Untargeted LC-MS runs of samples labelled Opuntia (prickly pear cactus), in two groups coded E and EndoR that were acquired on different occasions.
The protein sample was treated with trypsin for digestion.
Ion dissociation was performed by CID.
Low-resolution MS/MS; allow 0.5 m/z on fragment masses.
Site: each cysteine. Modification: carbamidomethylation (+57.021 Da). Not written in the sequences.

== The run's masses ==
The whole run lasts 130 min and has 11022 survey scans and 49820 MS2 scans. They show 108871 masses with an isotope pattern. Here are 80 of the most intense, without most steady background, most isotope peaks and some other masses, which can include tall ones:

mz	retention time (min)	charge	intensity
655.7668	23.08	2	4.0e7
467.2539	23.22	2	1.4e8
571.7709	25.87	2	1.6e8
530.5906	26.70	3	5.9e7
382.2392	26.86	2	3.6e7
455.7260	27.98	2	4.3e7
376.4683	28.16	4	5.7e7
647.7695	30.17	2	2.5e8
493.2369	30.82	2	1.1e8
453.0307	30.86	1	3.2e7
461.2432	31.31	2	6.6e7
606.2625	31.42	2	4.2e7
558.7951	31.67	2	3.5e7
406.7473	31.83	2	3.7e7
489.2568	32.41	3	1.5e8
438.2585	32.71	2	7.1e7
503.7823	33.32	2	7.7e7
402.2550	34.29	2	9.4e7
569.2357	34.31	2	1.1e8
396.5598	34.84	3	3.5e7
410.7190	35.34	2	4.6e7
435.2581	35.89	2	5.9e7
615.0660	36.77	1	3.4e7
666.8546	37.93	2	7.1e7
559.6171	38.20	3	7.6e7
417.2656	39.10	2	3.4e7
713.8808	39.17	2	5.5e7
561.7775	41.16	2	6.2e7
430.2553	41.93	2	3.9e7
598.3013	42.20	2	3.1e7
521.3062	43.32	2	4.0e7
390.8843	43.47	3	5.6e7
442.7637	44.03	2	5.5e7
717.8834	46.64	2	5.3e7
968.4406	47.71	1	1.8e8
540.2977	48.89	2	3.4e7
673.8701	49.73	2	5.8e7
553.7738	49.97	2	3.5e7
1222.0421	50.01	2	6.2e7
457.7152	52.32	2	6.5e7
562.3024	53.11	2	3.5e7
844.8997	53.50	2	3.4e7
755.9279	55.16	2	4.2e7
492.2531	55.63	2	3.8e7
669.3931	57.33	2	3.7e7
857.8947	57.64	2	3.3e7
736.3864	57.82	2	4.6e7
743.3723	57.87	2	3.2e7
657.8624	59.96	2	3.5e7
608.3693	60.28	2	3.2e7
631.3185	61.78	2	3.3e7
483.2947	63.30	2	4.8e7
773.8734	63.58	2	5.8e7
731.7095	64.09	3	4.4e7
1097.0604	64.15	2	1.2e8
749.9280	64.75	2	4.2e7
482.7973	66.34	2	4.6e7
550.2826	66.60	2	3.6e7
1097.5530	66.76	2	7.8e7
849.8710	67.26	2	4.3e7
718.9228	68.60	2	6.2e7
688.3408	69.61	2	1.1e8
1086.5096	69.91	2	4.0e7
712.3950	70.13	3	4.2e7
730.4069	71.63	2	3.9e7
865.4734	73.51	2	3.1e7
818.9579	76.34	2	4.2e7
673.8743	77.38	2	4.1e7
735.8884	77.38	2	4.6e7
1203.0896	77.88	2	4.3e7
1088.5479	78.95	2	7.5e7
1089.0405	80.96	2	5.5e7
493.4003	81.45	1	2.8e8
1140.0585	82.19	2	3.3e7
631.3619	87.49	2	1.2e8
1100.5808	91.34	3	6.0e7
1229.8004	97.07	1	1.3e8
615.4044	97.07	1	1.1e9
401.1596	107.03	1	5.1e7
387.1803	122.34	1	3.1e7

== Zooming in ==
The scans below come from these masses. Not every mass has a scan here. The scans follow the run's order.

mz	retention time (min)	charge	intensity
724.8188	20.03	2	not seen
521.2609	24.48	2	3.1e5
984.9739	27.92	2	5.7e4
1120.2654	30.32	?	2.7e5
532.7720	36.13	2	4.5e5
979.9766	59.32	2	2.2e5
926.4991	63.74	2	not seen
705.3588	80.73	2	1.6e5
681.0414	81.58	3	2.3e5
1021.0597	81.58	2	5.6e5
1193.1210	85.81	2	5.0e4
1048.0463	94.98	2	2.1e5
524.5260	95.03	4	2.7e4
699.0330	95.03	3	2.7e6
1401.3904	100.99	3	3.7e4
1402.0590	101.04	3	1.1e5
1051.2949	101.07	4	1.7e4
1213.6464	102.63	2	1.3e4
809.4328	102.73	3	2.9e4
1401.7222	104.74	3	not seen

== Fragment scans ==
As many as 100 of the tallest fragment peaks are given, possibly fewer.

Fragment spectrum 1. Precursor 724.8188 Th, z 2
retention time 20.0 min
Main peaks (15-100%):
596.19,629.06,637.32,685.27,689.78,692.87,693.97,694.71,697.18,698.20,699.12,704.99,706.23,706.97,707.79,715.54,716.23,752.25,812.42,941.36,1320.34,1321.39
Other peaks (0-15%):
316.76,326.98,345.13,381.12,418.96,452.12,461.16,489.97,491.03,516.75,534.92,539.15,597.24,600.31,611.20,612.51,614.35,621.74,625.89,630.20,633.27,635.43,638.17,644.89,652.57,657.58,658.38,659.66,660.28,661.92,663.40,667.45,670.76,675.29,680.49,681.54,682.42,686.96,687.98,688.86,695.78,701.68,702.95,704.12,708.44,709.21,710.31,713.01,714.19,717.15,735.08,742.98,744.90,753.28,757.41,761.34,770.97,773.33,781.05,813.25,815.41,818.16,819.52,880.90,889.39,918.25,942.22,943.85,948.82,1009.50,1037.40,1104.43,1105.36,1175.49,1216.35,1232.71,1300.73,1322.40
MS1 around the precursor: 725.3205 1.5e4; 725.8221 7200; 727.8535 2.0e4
Possible peptides:
#1 KSEYEDTGSGYGR: confident, 99%
Assigned peaks:
mz,ion
326.98,b(3)-H2O
345.13,b(3)
452.12,y(4)
491.03,b(4)-NH3
539.15,y(5)
596.19,y(6)
597.24,y(6) iso1
637.32,b(5)
638.17,b(5) iso1
697.18,y(7)
716.23,parent-H2O 2+
752.25,b(6)
753.28,b(6) iso1
812.42,y(8)
813.25,y(8) iso1
941.36,y(9)
942.22,y(9) iso1
1037.40,b(10)-NH3
1104.43,y(10)
1105.36,y(10) iso1
1216.35,y(11)-NH3
1320.34,y(12)

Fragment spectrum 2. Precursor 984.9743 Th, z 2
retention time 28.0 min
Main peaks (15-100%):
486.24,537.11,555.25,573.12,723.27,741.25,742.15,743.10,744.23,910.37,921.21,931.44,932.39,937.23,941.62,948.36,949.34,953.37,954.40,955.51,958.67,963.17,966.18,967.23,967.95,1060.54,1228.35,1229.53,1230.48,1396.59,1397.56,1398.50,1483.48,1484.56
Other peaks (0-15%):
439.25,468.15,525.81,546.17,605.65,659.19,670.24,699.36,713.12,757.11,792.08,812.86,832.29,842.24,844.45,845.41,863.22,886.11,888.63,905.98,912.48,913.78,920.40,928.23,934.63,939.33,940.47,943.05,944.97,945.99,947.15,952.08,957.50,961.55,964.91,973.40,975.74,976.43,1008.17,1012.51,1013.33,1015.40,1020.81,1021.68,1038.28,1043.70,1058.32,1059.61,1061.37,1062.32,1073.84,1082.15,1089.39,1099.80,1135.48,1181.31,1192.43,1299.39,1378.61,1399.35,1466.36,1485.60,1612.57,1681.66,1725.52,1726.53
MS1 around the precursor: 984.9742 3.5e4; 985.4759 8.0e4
Possible peptides:
#1 TPASESPAPAESTPETATPK: confident, 99%
Assigned peaks:
mz,ion
468.15,b(5)-H2O
486.24,b(5)
555.25,b(6)-H2O
573.12,b(6)
670.24,b(7)
713.12,a(8)
723.27,b(8)-H2O
741.25,b(8)
743.10,y(7)
744.23,y(7) iso1
844.45,y(8)
845.41,y(8) iso1
886.11,y(18) 2+
931.44,y(9)
934.63,y(19) 2+
975.74,parent-H2O 2+
1038.28,b(11)
1060.54,y(10)
1061.37,y(10) iso1
1228.35,y(12)
1229.53,y(12) iso1
1299.39,y(13)
1378.61,y(14)-H2O
1396.59,y(14)
1397.56,y(14) iso1
1483.48,y(15)
1484.56,y(15) iso1
1612.57,y(16)
1681.66,y(17)-H2O
1725.52,b(18)
1726.53,b(18) iso1

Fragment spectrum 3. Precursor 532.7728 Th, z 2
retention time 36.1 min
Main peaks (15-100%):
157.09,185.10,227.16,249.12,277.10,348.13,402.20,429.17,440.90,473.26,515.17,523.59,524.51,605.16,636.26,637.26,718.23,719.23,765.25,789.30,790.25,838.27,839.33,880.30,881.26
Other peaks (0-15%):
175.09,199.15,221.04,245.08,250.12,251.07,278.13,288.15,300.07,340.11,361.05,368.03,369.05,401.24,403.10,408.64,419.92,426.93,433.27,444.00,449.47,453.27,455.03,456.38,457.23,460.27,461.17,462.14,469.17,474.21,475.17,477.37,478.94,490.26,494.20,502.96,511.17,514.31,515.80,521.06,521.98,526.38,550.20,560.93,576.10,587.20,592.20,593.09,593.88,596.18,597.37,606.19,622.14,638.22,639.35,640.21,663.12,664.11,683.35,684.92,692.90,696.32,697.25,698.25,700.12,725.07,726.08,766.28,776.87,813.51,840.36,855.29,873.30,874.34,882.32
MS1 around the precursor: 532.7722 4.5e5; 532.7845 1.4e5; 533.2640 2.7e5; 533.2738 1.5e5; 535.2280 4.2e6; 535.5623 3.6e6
Possible peptides:
#1 AIDEYANLR: confident, 99%
Assigned peaks:
mz,ion
157.09,a(2) or y(1)-H2O
175.09,y(1)
185.10,b(2)
288.15,y(2)
300.07,b(3)
402.20,y(3)
403.10,y(3) iso1
429.17,b(4)
440.90,y(7) 2+
473.26,y(4)
474.21,y(4) iso1
523.59,parent-H2O 2+
592.20,b(5)
593.09,b(5) iso1
636.26,y(5)
637.26,y(5) iso1
663.12,b(6)
664.11,b(6) iso1
765.25,y(6)
766.28,y(6) iso1
873.30,b(8)-NH3
880.30,y(7)
881.26,y(7) iso1

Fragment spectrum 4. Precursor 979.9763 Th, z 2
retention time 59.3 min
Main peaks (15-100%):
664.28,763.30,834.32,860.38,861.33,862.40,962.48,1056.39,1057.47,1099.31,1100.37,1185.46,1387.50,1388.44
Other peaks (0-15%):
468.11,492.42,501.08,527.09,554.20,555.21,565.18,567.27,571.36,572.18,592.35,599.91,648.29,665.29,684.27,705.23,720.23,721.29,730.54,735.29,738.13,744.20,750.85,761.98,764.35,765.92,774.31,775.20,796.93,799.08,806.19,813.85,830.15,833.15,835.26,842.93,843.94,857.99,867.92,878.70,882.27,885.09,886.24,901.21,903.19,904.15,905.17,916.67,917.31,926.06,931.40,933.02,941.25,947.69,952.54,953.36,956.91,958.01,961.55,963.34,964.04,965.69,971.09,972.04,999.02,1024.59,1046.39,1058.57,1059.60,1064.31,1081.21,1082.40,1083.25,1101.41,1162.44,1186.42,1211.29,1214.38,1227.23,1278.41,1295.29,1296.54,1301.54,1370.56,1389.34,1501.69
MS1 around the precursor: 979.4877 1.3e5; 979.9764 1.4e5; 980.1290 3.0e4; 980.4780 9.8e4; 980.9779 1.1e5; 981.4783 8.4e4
Possible peptides:
#1 SANDAISDEPVPVGDGFIR: confident, 99%
Assigned peaks:
mz,ion
572.18,b(6)
664.28,y(6)
665.29,y(6) iso1
763.30,y(7)
764.35,y(7) iso1
774.31,b(8)
860.38,y(8)
861.33,y(8) iso1
886.24,b(9)-NH3
903.19,b(9)
1056.39,y(10)
1082.40,b(11)-NH3
1083.25,b(11)-NH3 iso1
1099.31,b(11)
1100.37,b(11) iso1
1185.46,y(11)
1186.42,y(11) iso1
1278.41,b(13)-NH3
1370.56,y(13)-NH3
1387.50,y(13)
1388.44,y(13) iso1

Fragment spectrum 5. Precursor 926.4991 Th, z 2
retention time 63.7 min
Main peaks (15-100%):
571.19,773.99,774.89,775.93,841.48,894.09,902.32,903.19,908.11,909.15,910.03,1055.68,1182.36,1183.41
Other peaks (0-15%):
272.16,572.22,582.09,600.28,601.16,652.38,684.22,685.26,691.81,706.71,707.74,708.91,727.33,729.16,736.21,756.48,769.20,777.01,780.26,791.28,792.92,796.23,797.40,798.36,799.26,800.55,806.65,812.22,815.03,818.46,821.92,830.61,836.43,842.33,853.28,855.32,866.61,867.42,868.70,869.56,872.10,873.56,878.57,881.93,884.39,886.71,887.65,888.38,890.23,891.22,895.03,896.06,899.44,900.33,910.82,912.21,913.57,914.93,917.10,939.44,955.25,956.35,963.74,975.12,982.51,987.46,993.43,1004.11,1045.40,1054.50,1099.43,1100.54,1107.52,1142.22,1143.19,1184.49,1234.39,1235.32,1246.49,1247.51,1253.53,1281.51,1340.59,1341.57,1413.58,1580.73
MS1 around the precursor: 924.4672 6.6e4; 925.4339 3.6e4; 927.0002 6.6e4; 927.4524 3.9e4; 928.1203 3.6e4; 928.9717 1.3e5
Possible peptides:
#1 AVVGNASAGADAALIDALPR: confident, 99%
Assigned peaks:
mz,ion
272.16,y(2)
571.19,y(5) or a(7)
652.38,b(8)-H2O
684.22,y(6)
727.33,b(9)
797.40,y(7)
841.48,y(18) 2+
868.70,y(8)
891.22,y(19) 2+
913.57,b(11)
939.44,y(9)
1054.50,y(10)
1055.68,b(13)
1107.52,y(11)-H2O
1253.53,y(13)
1281.51,b(15)
1340.59,y(14)
1341.57,y(14) iso1
1580.73,b(18)

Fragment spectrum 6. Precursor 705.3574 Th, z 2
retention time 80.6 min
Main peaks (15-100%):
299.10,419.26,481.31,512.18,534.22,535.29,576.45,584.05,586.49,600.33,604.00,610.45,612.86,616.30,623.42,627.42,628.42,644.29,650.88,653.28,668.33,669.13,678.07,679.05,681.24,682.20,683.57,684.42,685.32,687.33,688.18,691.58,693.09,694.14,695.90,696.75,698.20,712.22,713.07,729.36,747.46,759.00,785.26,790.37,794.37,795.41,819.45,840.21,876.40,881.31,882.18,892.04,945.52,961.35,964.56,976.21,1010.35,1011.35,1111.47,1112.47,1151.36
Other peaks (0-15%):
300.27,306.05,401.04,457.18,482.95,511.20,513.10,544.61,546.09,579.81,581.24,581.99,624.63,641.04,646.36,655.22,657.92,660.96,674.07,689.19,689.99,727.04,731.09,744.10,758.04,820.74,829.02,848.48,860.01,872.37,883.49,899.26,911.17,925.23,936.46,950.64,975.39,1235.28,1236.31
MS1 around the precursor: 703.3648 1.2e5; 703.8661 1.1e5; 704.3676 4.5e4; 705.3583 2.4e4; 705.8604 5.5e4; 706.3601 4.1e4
Possible peptides:
#1 ANLTESLFDLMR: confident, 99%
Assigned peaks:
mz,ion
299.10,b(3)
306.05,y(2)
419.26,y(3)
511.20,b(5)-H2O
512.18,b(5)-NH3
513.10,b(5)-NH3 iso1
534.22,y(4)
612.86,y(10) 2+
616.30,b(6)
681.24,y(5)
712.22,b(7)-NH3
729.36,b(7)
794.37,y(6)
876.40,b(8)
881.31,y(7)
882.18,y(7) iso1
1010.35,y(8)
1011.35,y(8) iso1
1111.47,y(9)
1112.47,y(9) iso1

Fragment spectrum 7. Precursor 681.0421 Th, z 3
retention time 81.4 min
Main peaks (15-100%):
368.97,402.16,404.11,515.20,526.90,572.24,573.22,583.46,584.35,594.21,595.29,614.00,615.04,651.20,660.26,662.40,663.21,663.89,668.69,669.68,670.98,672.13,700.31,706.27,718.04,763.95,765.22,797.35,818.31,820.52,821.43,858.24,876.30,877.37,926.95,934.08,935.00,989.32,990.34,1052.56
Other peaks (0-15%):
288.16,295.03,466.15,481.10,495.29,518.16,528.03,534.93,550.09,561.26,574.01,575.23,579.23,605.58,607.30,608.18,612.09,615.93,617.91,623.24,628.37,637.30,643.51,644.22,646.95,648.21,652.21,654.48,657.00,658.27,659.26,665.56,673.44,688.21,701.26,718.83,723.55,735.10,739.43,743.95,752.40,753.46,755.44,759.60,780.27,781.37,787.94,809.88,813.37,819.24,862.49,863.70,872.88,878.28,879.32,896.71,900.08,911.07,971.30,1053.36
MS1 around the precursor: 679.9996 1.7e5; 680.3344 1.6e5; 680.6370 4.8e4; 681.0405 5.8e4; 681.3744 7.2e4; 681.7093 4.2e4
Possible peptides:
#1 TSEMSAVGLLPAALQGINIR: confident, 99%
Assigned peaks:
mz,ion
288.16,y(2)
402.16,y(3)
495.29,b(10) 2+
515.20,y(4)
526.90,y(10) 2+
572.24,y(5)
573.22,y(5) iso1
583.46,y(11) 2+
668.69,y(13) 2+
688.21,b(7)-H2O
700.31,y(6)
701.26,y(6) iso1
706.27,b(7)
718.04,y(14) 2+
753.46,y(15) 2+
763.95,b(16) 2+
813.37,y(7)
820.52,b(17) 2+
862.49,y(17) 2+
876.30,b(9)
926.95,y(18) 2+
934.08,b(19) 2+
989.32,b(10)
990.34,b(10) iso1
1052.56,y(10)

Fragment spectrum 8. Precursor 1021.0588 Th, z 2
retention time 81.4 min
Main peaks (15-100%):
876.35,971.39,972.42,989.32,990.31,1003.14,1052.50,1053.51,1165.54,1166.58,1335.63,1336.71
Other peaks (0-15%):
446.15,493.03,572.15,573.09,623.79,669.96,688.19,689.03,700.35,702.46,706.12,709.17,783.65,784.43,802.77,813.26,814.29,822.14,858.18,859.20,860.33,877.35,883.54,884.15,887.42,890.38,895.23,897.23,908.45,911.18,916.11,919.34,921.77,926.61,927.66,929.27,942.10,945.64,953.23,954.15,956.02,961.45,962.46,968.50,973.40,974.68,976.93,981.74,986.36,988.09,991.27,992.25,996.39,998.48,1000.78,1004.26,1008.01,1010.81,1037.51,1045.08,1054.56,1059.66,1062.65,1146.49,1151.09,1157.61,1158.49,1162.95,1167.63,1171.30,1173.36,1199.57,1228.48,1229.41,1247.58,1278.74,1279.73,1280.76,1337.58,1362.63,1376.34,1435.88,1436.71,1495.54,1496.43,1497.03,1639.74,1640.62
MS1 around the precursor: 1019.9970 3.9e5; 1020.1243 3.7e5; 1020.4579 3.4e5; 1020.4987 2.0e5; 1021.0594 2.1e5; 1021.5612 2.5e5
Same neutral mass as scan 7, at another charge and at about the same time. The peaks in common include scan 7's b(7), b(9), b(10), y(5), y(6), y(7) and y(10).
Possible peptides:
#1 TSEMSAVGLLPAALQGINIR: confident, 99%
Assigned peaks:
mz,ion
572.15,y(5)
688.19,b(7)-H2O
700.35,y(6)
706.12,b(7)
813.26,y(7)
814.29,y(7) iso1
858.18,b(9)-H2O
859.20,b(9)-NH3
860.33,b(9)-NH3 iso1
876.35,b(9)
971.39,b(10)-H2O
972.42,b(10)-H2O iso1
989.32,b(10)
1052.50,y(10)
1053.51,y(10) iso1
1165.54,y(11)
1166.58,y(11) iso1
1228.48,b(13)
1278.74,y(12)
1279.73,y(12) iso1
1335.63,y(13)
1336.71,y(13) iso1
1639.74,b(17)
1640.62,b(17) iso1

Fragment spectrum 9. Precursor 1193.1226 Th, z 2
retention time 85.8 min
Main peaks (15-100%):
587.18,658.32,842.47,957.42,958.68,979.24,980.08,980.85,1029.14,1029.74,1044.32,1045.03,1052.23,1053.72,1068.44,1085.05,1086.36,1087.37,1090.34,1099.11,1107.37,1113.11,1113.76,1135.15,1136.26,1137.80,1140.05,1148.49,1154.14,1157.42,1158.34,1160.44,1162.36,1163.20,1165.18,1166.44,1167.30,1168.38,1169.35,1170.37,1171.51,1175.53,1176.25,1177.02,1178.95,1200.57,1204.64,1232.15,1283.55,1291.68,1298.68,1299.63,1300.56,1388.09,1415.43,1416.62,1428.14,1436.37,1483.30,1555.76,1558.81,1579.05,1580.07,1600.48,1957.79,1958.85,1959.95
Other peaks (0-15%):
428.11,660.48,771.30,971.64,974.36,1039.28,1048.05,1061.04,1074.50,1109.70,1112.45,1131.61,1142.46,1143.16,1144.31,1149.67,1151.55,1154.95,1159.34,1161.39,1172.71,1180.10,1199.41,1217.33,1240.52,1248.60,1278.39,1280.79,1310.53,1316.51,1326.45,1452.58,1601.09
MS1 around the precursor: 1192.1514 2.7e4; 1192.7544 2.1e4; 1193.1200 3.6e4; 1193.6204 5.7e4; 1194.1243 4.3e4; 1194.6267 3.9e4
Possible peptides:
#1 TLNVPSSECVVIEDALAGLQAAK: confident, 99%
Assigned peaks:
mz,ion
428.11,b(4)
587.18,y(6)
658.32,y(7)
771.30,y(8)
842.47,y(9)
957.42,y(10)
979.24,y(19) 2+
1029.14,y(20) 2+
1068.44,y(11)-H2O
1086.36,y(11)
1142.46,y(22) 2+
1168.38,b(11)-H2O
1169.35,b(11)-NH3
1170.37,b(11)-NH3 iso1
1199.41,y(12)
1298.68,y(13)
1957.79,y(19)
1958.85,y(19) iso1

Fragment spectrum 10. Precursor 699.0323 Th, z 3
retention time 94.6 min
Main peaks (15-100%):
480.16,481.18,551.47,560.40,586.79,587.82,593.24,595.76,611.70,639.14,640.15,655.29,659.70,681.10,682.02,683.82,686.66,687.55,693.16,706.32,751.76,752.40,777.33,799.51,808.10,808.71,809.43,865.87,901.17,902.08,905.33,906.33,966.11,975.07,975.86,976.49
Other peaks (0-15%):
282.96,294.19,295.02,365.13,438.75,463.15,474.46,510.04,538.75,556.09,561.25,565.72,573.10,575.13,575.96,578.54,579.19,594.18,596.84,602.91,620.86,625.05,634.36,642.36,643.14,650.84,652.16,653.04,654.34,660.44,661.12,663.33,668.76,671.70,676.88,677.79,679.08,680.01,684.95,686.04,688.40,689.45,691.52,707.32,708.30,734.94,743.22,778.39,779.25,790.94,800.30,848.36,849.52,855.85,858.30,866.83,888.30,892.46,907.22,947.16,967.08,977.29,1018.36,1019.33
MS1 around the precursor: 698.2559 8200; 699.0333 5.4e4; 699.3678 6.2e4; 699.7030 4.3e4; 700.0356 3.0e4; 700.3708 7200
Possible peptides:
#1 DEHPLANVAATAQALLDAFK: confident, 99%
Assigned peaks:
mz,ion
294.19,y(2)
365.13,y(3)
438.75,b(8) 2+
463.15,y(4)-NH3
480.16,y(4)
481.18,y(4) iso1
560.40,b(11) 2+
586.79,b(12)-H2O 2+
593.24,y(5)
594.18,y(5) iso1
595.76,b(12) 2+
650.84,b(13)-H2O 2+ or y(13)-H2O 2+
659.70,b(13) 2+ or y(13) 2+
663.33,b(6)
693.16,parent-H2O 3+
706.32,y(6)
707.32,y(6) iso1
751.76,b(15) 2+
777.33,y(7)
778.39,y(7) iso1
808.71,b(16) 2+ or y(16) 2+
848.36,a(8) or y(17)-H2O 2+
858.30,b(8)-H2O
865.87,b(17) 2+
905.33,y(8)
975.07,b(19) 2+
976.49,y(9)
1018.36,b(10)
1019.33,b(10) iso1

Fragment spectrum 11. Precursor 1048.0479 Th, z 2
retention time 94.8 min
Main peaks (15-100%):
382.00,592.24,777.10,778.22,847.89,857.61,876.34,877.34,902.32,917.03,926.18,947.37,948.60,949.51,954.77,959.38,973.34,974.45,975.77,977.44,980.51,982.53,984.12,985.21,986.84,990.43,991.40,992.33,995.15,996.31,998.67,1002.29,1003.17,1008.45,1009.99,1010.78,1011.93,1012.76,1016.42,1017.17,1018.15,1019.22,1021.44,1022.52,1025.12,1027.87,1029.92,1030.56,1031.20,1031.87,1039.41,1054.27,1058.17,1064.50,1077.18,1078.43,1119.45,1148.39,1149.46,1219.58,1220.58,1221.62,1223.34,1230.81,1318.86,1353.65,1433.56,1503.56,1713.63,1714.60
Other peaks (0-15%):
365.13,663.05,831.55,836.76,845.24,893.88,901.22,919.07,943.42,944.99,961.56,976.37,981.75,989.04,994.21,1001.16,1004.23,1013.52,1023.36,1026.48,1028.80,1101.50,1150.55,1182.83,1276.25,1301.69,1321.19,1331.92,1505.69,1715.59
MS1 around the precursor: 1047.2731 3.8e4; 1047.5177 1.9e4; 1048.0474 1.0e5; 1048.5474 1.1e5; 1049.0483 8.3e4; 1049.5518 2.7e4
The same neutral mass as scan 10, at another charge and at about the same time. The peaks in common include that scan's b(6), b(10), y(3) and y(9).
Possible peptides:
#1 DEHPLANVAATAQALLDAFK: confident, 99%
Assigned peaks:
mz,ion
365.13,y(3)
382.00,b(3)
663.05,b(6)
777.10,y(7) or b(7)
876.34,b(8)
877.34,b(8) iso1
926.18,y(18) 2+
947.37,b(9)
976.37,y(9)
990.43,y(19) 2+
1001.16,b(10)-NH3
1018.15,b(10)
1019.22,b(10) iso1
1077.18,y(10)
1119.45,b(11)
1148.39,y(11)
1219.58,y(12)
1220.58,y(12) iso1
1503.56,y(15)
1713.63,y(17) or b(17)-NH3

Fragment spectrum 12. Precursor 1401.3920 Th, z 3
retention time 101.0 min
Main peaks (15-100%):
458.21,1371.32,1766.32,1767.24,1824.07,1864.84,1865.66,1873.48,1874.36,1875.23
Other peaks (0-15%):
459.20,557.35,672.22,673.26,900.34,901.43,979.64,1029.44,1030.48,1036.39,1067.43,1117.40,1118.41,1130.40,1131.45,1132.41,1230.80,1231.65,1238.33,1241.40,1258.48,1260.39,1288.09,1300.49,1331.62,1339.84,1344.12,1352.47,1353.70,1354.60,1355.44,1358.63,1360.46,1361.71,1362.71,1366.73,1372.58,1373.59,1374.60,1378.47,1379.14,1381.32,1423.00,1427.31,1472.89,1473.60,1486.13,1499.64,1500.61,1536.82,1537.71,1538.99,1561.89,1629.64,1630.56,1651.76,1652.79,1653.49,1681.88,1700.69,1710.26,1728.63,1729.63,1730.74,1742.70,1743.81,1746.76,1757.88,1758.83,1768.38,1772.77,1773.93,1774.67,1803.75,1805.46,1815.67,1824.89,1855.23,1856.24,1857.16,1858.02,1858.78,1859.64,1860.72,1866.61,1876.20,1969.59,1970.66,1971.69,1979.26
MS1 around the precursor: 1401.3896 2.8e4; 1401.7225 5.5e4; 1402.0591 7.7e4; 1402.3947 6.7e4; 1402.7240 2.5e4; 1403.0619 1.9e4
Possible peptides:
#1 AQEAVVNSRPFSETLVEVLYNINEQLQTEDIDVPLTK: confident, 98%
Assigned peaks:
mz,ion
458.21,y(4)
459.20,y(4) iso1
557.35,y(5)
672.22,y(6)
673.26,y(6) iso1
900.34,y(8)
1029.44,y(9)
1130.40,y(10)
1230.80,b(22) 2+
1258.48,y(11)
1352.47,b(24) 2+
1371.32,y(12)
1536.82,b(27) 2+
1629.64,b(15)
1630.56,b(15) iso1
1651.76,b(29) 2+
1728.63,b(16)
1729.63,b(16) iso1
1742.70,y(15)
1743.81,y(15) iso1
1766.32,b(31) 2+

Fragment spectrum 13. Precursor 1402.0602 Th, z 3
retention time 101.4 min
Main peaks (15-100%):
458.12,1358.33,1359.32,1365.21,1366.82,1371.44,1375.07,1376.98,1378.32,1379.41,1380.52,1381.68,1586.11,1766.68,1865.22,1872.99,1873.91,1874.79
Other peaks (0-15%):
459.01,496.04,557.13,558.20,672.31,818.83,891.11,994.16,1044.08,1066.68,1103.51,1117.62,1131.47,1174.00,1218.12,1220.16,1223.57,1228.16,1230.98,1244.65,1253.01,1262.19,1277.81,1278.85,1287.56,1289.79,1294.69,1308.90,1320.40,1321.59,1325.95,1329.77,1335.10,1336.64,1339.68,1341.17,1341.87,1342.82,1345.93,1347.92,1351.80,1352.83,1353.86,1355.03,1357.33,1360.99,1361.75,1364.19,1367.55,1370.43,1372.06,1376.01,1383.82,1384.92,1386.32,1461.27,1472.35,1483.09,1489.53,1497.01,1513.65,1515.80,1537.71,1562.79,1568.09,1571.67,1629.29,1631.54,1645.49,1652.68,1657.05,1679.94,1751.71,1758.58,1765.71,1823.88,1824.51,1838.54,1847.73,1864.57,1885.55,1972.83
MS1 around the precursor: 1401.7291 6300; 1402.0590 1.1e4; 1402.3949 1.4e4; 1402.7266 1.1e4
Possible peptides:
#1 AQEAVVNSRPFSETLVEVLYNINEQLQTEDIDVPLTK selected as M+2: possible, 50%
Assigned peaks:
mz,ion
458.12,y(4)
459.01,y(4) iso1
672.31,y(6)
1174.00,b(21) 2+
1230.98,b(22) 2+
1287.56,y(22) 2+ or b(23) 2+
1872.99,b(33) 2+

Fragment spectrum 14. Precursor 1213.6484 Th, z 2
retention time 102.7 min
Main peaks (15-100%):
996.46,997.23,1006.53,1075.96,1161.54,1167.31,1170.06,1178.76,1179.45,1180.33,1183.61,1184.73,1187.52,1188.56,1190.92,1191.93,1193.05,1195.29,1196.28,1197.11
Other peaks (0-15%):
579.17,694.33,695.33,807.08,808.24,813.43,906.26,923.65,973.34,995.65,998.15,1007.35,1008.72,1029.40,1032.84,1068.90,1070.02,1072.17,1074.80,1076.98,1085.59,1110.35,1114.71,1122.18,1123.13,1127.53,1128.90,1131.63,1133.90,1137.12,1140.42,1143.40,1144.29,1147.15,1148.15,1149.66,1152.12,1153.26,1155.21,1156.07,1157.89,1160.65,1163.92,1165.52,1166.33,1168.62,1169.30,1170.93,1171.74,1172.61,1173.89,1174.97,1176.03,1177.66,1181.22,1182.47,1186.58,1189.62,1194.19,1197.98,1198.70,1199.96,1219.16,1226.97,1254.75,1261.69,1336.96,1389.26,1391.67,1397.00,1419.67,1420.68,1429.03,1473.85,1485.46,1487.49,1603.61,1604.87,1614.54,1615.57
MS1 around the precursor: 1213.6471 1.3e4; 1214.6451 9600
Possible peptides:
#1 ATSDLLLVQSDLYTLVDGFVTR: probable, 90%
Assigned peaks:
mz,ion
579.17,y(5)
694.33,y(6)
813.43,b(8)
923.65,b(9)-H2O
1143.40,b(11)
1144.29,b(11) iso1
1419.67,b(13)

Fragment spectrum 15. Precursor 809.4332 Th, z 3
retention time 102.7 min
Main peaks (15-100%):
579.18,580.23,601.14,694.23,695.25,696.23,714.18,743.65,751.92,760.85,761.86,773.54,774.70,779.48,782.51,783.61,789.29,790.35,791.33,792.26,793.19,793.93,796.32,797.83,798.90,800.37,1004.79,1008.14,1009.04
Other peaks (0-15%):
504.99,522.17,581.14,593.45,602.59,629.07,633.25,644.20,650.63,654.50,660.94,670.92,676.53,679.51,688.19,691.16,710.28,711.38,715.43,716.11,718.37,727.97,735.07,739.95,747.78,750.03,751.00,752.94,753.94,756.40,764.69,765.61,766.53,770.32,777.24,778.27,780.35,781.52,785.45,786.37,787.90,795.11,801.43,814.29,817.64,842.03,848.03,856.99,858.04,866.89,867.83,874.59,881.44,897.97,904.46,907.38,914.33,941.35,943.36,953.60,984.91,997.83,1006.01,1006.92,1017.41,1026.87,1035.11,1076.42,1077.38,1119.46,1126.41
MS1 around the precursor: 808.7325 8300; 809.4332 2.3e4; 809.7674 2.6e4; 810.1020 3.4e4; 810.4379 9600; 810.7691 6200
Possible peptides:
#1 ATSDLLLVQSDLYTLVDGFVTR: probable, 90%
Assigned peaks:
mz,ion
522.17,y(4)
579.18,y(5)
580.23,y(5) iso1
601.14,b(6)
694.23,y(6)
714.18,b(7)
760.85,b(14) 2+
856.99,y(15) 2+
866.89,b(16) 2+
941.35,b(9)

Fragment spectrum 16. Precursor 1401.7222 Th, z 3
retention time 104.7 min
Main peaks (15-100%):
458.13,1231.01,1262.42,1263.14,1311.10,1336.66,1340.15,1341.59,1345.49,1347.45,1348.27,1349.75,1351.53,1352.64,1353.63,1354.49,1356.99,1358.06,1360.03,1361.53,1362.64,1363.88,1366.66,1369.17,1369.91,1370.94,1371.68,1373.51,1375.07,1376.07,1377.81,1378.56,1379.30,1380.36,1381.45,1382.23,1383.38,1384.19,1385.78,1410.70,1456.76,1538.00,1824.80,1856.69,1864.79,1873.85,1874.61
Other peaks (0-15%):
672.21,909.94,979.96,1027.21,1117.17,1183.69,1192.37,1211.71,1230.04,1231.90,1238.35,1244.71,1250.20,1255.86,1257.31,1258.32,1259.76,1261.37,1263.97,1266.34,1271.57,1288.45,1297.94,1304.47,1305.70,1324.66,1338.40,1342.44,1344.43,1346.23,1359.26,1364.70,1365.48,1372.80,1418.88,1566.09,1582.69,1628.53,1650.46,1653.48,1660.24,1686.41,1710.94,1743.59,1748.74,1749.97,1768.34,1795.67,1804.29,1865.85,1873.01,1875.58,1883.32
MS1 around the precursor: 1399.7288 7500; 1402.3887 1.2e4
Possible peptides:
#1 AQEAVVNSRPFSETLVEVLYNINEQLQTEDIDVPLTK selected as M+1: unlikely, 25%
#2 AQEAVVNSRPFSETLVEVLYNIN[Deamidated]EQLQTEDIDVPLTK: unlikely, 5%
Deamidation and a 13C precursor both add about 1 Da.
Assigned peaks under the best match:
mz,ion
458.13,y(4)
672.21,y(6)
1117.17,b(20) 2+
1231.01,b(22) 2+
1371.68,y(12)
1372.80,y(12) iso1
1710.94,b(16)-H2O
1873.01,b(33) 2+

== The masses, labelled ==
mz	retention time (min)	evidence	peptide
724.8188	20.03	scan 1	KSEYEDTGSGYGR
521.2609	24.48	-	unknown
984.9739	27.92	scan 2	TPASESPAPAESTPETATPK
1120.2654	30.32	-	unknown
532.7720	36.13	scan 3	AIDEYANLR
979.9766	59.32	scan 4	SANDAISDEPVPVGDGFIR
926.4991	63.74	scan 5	AVVGNASAGADAALIDALPR
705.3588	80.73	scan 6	ANLTESLFDLMR
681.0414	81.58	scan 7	TSEMSAVGLLPAALQGINIR
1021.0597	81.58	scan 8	TSEMSAVGLLPAALQGINIR
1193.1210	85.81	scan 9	TLNVPSSECVVIEDALAGLQAAK
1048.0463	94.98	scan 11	DEHPLANVAATAQALLDAFK
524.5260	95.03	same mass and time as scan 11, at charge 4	DEHPLANVAATAQALLDAFK
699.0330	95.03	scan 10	DEHPLANVAATAQALLDAFK
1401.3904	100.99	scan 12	AQEAVVNSRPFSETLVEVLYNINEQLQTEDIDVPLTK
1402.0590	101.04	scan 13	AQEAVVNSRPFSETLVEVLYNINEQLQTEDIDVPLTK selected as M+2 (only a guess)
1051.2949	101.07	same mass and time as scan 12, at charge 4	AQEAVVNSRPFSETLVEVLYNINEQLQTEDIDVPLTK
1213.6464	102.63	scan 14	ATSDLLLVQSDLYTLVDGFVTR
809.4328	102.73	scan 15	ATSDLLLVQSDLYTLVDGFVTR
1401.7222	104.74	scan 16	AQEAVVNSRPFSETLVEVLYNINEQLQTEDIDVPLTK selected as M+1 (only a guess)